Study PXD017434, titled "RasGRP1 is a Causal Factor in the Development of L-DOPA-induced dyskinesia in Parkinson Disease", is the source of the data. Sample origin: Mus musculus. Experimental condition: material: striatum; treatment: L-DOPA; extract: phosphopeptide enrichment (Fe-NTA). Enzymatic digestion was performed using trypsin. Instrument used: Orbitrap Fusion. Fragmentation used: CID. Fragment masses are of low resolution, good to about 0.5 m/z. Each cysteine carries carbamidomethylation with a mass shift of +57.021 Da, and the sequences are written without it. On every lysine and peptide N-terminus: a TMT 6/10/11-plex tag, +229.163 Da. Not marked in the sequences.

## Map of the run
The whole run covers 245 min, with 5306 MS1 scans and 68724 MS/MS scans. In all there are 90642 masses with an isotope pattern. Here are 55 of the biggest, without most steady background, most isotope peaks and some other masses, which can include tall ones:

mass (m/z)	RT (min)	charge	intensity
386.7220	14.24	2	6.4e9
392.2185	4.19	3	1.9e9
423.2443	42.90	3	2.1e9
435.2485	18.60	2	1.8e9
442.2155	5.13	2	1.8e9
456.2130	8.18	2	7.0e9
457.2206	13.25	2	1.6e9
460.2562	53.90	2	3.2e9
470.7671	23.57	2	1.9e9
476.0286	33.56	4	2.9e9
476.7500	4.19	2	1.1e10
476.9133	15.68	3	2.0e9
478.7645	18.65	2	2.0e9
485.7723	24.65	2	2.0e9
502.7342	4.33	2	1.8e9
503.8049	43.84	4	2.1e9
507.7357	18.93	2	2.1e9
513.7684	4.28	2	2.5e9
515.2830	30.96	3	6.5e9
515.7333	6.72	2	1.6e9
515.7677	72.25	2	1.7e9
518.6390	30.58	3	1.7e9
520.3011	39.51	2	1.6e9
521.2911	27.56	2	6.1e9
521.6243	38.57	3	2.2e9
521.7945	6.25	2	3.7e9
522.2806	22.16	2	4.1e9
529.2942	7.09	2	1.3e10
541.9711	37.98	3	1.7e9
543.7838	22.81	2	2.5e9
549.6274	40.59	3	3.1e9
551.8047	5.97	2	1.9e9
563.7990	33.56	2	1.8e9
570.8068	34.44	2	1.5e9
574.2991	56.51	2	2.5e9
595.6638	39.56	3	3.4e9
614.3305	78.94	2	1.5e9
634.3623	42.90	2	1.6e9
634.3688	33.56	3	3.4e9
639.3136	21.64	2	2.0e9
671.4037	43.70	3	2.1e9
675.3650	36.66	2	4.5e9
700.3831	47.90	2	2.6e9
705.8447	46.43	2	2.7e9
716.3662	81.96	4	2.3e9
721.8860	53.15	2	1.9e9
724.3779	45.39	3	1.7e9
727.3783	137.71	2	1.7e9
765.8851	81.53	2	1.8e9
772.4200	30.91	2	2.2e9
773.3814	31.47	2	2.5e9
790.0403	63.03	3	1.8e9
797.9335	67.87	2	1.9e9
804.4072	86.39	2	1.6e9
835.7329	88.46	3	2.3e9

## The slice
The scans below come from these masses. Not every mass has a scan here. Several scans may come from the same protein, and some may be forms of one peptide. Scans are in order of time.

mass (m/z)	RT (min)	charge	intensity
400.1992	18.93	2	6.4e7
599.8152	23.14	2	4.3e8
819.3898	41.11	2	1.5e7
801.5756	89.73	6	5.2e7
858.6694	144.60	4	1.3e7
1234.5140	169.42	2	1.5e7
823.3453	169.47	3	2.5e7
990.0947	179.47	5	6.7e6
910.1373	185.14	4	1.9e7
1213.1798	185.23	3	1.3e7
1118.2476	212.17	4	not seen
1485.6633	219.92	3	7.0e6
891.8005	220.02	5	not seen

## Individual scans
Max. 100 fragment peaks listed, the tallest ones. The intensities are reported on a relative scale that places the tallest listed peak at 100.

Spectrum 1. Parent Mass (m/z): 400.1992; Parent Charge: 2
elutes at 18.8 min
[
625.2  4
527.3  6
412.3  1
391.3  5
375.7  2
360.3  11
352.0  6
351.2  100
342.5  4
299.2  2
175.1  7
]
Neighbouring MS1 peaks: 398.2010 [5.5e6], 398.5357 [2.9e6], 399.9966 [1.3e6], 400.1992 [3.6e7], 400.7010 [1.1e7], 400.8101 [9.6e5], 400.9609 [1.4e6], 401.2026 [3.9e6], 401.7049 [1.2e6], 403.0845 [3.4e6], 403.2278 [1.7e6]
Best hit: unidentified

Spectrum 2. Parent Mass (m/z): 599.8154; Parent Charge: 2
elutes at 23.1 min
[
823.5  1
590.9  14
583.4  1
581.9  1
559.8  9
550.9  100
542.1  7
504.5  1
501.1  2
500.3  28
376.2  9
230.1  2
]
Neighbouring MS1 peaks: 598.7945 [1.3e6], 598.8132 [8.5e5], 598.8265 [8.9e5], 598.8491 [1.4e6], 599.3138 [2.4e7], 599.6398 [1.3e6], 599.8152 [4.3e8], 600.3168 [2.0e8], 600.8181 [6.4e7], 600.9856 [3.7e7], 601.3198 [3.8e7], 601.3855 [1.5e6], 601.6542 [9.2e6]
Best hit: S(ph)GGPSQK (confidence 0.60); alternatively SGGPS(ph)QK (confidence 0.35)
Localization is not certain.
From: Tumor necrosis factor ligand superfamily member 13 (Tnfsf13, Q9D777)
Explained peaks, assuming the first:
prec-H3PO4++	550.9
prec-H2O++	590.9
y1	376.2
y2	504.5
b6	823.5

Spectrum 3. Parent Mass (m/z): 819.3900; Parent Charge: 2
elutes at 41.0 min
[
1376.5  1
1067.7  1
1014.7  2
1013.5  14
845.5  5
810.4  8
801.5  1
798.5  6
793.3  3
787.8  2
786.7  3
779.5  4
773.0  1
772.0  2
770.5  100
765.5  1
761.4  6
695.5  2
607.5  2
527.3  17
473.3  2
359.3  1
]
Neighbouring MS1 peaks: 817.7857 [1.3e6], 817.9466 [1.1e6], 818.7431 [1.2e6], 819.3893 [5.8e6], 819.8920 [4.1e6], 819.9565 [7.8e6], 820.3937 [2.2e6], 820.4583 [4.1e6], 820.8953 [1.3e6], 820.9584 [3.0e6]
Best hit: EVS(ph)PAPATQGESR (confidence 0.90)
From: PHD and RING finger domain-containing protein 1 (Phrf1, A6H619)
Explained peaks:
prec-H3PO4++	770.5
b3-H3PO4	527.3
y10	1013.5
prec-H2O++	810.4
y8	845.5
b5	793.3
b5-H3PO4	695.5
y10 13C	1014.7
b1	359.3

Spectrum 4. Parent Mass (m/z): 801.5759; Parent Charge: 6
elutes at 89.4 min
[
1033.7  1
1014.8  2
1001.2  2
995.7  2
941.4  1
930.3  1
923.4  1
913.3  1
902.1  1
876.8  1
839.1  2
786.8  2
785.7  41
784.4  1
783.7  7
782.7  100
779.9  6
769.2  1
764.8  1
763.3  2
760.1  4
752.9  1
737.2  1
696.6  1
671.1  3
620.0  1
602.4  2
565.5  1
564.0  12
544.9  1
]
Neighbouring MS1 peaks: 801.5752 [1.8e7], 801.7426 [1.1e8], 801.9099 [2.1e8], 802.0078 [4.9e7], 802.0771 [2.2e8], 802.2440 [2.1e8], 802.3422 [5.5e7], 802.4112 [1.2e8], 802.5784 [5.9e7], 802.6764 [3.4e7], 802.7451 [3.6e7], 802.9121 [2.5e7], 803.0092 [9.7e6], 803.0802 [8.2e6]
Best hit: unknown

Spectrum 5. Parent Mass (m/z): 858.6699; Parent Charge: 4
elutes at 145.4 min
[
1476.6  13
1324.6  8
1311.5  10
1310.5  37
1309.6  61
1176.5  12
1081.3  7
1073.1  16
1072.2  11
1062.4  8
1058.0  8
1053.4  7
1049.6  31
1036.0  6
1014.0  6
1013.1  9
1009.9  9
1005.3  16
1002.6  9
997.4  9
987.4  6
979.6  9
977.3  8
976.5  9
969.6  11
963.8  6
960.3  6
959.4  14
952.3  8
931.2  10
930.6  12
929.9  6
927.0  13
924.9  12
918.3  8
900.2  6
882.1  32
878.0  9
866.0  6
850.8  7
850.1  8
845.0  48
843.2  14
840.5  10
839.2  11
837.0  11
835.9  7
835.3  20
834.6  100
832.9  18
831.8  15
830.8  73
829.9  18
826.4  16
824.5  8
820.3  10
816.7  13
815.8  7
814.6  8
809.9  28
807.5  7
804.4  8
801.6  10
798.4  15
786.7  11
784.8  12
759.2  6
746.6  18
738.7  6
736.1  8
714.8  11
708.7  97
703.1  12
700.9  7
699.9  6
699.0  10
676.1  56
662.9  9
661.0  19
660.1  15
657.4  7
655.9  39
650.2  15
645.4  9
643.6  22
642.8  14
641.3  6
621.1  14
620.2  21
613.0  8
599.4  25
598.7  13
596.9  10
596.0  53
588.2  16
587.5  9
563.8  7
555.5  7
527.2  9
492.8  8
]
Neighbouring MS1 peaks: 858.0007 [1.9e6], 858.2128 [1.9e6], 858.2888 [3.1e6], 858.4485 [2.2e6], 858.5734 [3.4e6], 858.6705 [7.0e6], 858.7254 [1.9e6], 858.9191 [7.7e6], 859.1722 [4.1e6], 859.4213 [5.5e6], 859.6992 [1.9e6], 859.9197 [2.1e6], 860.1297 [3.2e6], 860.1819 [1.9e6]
Best hit: EVHDELEDLPS(ph)PPPPLS(ph)PPPTTSPHK (confidence 0.90); alternatively EVHDELEDLPS(ph)PPPPLSPPPTTS(ph)PHK (confidence 0.05)
Localization is not certain.
From: Gephyrin (Gphn, Q8BUV3)
Explained peaks, assuming the first:
prec-H3PO4++++	834.6
y17+++	708.7
b9	1309.6
y16+++	676.1
y9++	596.0
b9 13C	1310.5
y5	798.4
b8++	598.7
b5	839.2
b6	952.3
b11-H3PO4++	738.7
y15++	929.9

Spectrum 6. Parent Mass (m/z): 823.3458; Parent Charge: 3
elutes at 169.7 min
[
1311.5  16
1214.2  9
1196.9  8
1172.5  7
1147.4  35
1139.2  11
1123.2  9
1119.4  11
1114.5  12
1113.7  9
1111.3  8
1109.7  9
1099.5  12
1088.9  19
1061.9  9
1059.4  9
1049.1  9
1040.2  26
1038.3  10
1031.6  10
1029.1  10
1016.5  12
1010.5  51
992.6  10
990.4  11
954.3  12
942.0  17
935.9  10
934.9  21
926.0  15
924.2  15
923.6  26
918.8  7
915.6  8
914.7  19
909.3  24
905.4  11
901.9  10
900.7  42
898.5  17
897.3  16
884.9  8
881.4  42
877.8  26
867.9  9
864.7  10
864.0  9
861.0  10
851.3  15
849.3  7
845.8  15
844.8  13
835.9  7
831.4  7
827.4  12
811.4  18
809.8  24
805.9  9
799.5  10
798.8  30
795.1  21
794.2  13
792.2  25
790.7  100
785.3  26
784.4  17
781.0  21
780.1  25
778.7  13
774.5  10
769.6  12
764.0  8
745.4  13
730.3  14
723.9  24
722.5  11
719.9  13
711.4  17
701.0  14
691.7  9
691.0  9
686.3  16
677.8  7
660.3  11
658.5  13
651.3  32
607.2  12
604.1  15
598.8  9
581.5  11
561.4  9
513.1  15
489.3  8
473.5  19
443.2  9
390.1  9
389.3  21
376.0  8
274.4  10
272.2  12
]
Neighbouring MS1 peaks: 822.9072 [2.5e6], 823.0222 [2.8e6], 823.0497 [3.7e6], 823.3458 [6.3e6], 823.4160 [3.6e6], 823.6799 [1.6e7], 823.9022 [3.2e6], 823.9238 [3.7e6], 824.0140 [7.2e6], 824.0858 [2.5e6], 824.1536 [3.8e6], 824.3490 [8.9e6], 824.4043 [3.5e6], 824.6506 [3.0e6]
Best hit: TPEELDDS(ph)DFETEDFDVR (confidence 0.95)
From: Catenin alpha-1 (Ctnna1, P26231)
Explained peaks:
prec-H3PO4+++	790.7
y8	1010.5
b13-H2O++	900.7
y7	881.4
b17++	1147.4
y5	651.3
b13++	909.3
y3	389.3
b9	1311.5
b4	686.3
b12++	844.8
b11-H3PO4++	745.4
y2	274.4
b5	799.5
b16-H3PO4++	1049.1

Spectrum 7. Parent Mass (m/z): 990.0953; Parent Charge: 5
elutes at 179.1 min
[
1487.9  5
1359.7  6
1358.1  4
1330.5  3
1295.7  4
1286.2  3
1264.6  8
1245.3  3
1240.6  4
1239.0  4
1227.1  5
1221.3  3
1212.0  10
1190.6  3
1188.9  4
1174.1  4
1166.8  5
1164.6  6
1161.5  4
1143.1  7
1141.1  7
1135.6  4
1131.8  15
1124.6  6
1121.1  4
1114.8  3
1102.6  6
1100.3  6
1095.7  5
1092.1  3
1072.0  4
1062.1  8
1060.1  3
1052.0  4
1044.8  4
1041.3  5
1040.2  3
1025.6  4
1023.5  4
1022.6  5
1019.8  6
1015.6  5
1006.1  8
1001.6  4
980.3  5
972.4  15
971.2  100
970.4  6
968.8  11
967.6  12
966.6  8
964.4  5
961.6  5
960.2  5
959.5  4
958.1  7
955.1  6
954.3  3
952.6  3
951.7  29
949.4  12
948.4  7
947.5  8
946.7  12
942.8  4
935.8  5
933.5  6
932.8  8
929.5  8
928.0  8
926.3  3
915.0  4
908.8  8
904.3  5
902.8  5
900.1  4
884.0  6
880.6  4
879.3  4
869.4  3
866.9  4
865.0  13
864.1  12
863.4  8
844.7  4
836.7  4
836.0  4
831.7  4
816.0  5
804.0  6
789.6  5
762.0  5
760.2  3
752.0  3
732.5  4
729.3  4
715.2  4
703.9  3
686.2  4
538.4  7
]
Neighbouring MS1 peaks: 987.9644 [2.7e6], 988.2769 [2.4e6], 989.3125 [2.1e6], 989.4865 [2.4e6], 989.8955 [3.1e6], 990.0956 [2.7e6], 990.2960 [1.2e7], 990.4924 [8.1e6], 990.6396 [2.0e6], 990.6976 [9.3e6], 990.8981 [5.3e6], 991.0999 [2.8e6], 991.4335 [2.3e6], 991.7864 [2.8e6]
Best hit: unknown

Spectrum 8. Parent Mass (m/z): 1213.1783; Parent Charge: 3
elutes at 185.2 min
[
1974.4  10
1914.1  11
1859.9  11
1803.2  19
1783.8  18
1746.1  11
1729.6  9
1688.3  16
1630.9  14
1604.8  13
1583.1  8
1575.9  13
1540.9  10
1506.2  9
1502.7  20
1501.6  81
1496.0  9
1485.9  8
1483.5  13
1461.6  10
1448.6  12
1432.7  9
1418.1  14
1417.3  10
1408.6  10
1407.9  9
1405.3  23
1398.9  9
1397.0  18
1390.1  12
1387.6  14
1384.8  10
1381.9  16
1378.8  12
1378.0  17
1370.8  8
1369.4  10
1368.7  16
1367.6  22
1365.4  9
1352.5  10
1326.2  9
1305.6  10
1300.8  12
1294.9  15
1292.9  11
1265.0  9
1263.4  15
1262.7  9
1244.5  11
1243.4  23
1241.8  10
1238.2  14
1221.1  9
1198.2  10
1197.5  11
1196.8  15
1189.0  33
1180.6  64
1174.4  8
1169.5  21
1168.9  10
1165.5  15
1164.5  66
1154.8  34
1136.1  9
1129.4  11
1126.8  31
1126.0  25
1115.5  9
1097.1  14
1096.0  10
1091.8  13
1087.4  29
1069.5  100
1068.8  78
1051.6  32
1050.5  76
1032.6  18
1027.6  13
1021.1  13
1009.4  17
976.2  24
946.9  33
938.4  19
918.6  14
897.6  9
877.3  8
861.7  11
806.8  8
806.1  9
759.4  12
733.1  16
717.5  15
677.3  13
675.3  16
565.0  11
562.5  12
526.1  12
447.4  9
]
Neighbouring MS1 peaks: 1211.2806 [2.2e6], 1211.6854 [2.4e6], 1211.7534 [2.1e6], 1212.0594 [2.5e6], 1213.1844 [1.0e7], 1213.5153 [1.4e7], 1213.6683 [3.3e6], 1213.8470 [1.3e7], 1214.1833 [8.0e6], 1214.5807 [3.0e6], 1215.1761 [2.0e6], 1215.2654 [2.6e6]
Best hit: AEAEEQETESLEESTDESEEES(ph)EEEPK (confidence 0.90)
From: Vacuolar protein sorting-associated protein 41 homolog (Vps41, Q5KU39)
Explained peaks:
y10	1501.6
b17++	1068.8
prec-H3PO4+++	1180.6
b15++	946.9
b23-H3PO4++	1405.3
y10 13C	1502.7
y6-H2O	1009.4
y18++	1196.8
y14-H3PO4++	918.6
y10-H2O	1483.5
y25++	1604.8
y6	1027.6
b5	759.4
b20++	1241.8
y20-H3PO4++	1262.7
b25++ or b26-H3PO4++	1583.1

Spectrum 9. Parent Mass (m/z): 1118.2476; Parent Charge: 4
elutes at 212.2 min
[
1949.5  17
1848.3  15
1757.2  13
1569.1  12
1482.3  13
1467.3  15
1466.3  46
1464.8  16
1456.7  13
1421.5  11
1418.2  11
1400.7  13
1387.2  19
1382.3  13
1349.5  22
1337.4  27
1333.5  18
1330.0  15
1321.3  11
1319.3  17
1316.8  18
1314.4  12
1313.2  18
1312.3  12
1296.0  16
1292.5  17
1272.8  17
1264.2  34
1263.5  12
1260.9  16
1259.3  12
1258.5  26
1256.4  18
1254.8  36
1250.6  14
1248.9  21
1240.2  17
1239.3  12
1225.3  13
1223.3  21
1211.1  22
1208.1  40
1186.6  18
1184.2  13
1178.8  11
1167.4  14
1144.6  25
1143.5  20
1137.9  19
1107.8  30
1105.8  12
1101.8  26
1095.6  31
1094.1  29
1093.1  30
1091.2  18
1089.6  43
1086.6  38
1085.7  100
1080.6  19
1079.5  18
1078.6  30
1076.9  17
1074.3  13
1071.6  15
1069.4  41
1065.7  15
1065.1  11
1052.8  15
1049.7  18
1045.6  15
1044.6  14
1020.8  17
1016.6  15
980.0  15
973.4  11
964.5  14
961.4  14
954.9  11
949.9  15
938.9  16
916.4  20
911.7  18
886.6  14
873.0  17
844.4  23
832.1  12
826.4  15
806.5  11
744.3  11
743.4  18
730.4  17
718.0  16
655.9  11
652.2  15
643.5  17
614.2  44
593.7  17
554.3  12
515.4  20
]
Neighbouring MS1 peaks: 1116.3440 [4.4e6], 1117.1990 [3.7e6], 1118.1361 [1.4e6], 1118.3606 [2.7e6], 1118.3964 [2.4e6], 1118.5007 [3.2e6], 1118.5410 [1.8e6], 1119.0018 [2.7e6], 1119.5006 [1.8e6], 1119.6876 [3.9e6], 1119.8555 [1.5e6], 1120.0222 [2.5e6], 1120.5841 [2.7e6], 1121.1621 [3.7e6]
Best hit: DVAGASWGNVSGEEEEEEDGPAVLVEQLTDS(ph)AM(ox)EPTGPSR (confidence 0.45); alternatively DVAGASWGNVS(ph)GEEEEEEDGPAVLVEQLTDSAM(ox)EPTGPSR (confidence 0.25); alternatively DVAGASWGNVSGEEEEEEDGPAVLVEQLT(ph)DSAM(ox)EPTGPSR (confidence 0.15)
Localization is not certain.
From: Guanine nucleotide-binding protein-like 1 (Gnl1, P36916)
Explained peaks, assuming the first:
y6	614.2
b9-H2O	1069.4
b22++	1223.3
b7	916.4
b3	515.4
y7	743.4
b10	1186.6
b5	643.5
b23++	1272.8
b6	730.4
y9	961.4
b4-H2O	554.3
y7 13C	744.3
b8	973.4

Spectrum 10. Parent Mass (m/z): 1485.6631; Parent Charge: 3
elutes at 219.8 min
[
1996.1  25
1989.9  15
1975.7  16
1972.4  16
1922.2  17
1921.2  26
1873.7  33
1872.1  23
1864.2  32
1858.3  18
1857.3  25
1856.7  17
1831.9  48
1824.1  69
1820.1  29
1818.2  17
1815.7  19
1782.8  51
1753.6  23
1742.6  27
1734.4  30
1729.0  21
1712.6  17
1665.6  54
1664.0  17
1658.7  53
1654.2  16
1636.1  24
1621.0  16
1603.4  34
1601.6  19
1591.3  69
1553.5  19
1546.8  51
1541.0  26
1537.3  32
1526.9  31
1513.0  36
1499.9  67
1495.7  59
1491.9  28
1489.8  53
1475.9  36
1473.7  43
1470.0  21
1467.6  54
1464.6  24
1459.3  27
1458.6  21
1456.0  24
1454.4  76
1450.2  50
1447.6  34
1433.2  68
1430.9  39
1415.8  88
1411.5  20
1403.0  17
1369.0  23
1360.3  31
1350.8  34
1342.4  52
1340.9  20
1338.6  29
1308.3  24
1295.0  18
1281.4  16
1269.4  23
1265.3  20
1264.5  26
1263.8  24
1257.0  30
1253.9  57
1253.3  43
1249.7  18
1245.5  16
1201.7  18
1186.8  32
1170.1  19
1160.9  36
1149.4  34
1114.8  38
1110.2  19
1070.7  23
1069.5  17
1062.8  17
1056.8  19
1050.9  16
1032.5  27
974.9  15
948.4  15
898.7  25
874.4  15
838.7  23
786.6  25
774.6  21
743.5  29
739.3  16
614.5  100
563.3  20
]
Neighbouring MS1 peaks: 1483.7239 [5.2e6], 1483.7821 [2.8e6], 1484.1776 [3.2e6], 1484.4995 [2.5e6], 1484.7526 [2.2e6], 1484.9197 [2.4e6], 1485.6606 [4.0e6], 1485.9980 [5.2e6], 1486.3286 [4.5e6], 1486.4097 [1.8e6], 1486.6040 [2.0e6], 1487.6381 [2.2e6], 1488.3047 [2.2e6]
Best hit: DVAGAS(ph)WGNVSGEEEEEEDGPAVLVEQLTDSAMEPTGPSR isolated at M+1 (confidence 0.75); alternatively DVAGASWGNVS(ph)GEEEEEEDGPAVLVEQLTDSAMEPTGPSR isolated at M+1 (confidence 0.15)
Localization is not certain.
From: Guanine nucleotide-binding protein-like 1 (Gnl1, P36916)
Explained peaks, assuming the first:
y6	614.5
y14	1489.8
b24-H2O++	1360.3
y7	743.5
y10	1032.5
b34++ or y37-H3PO4++	1921.2
y24++	1264.5
y35-H3PO4++	1857.3
b24++	1369.0
b34-H3PO4++	1872.1
y27++	1458.6
b20-H2O++	1170.1
b33++	1856.7
b29++	1654.2
y8	874.4

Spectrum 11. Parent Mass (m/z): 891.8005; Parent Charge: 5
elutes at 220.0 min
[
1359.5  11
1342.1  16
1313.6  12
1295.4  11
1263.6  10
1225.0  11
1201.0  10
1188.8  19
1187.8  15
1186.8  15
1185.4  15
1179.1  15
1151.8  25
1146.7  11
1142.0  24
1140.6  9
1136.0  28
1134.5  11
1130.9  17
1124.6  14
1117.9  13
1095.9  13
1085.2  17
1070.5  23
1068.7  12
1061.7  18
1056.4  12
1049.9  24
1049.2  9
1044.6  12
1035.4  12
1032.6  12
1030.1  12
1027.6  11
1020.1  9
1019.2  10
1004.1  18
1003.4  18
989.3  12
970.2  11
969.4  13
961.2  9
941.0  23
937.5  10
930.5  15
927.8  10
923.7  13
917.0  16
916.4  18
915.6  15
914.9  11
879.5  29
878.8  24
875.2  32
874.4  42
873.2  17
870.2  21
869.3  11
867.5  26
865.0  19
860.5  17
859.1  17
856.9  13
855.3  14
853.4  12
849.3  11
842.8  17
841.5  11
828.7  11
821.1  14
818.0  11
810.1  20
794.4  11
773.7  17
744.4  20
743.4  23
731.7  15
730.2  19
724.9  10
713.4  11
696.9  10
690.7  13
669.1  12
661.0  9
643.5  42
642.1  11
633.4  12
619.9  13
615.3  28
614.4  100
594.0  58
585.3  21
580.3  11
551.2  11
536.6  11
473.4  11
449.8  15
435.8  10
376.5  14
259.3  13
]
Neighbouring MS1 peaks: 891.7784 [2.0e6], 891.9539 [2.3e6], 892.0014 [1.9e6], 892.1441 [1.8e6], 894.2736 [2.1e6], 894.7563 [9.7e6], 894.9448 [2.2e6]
Best hit: DVAGASWGNVS(ph)GEEEEEEDGPAVLVEQLTDSAMEPTGPSR isolated at M+1 (confidence 0.75); alternatively DVAGASWGNVSGEEEEEEDGPAVLVEQLT(ph)DSAMEPTGPSR isolated at M+1 (confidence 0.10)
Localization is not certain.
From: Guanine nucleotide-binding protein-like 1 (Gnl1, P36916)
Explained peaks, assuming the first:
y6	614.4
b10++	594.0
b5	643.5
y8	874.4
y6 13C	615.3
y7	743.4
b9-NH3	1070.5
b20++	1179.1
y10	1032.6

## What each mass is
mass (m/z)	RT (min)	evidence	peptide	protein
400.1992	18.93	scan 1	unknown	-
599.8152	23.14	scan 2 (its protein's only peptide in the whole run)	S(ph)GGPSQK (site uncertain)	Tnfsf13 (rests on one peptide)
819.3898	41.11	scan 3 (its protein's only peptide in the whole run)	EVS(ph)PAPATQGESR	Phrf1 (rests on one peptide)
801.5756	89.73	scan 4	unknown	-
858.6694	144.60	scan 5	EVHDELEDLPS(ph)PPPPLS(ph)PPPTTSPHK (site uncertain)	Gphn
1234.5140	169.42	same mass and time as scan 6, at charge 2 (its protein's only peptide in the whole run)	TPEELDDS(ph)DFETEDFDVR	Ctnna1 (rests on one peptide)
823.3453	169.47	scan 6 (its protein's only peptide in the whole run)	TPEELDDS(ph)DFETEDFDVR	Ctnna1 (rests on one peptide)
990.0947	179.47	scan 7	unknown	-
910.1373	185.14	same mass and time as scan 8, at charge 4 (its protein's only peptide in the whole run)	AEAEEQETESLEESTDESEEES(ph)EEEPK	Vps41 (rests on one peptide)
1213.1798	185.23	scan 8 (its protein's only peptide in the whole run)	AEAEEQETESLEESTDESEEES(ph)EEEPK	Vps41 (rests on one peptide)
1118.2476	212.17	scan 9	DVAGASWGNVSGEEEEEEDGPAVLVEQLTDS(ph)AM(ox)EPTGPSR (site uncertain)	Gnl1
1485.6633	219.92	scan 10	DVAGAS(ph)WGNVSGEEEEEEDGPAVLVEQLTDSAMEPTGPSR isolated at M+1 (site uncertain)	Gnl1
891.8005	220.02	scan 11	DVAGASWGNVS(ph)GEEEEEEDGPAVLVEQLTDSAMEPTGPSR isolated at M+1 (site uncertain)	Gnl1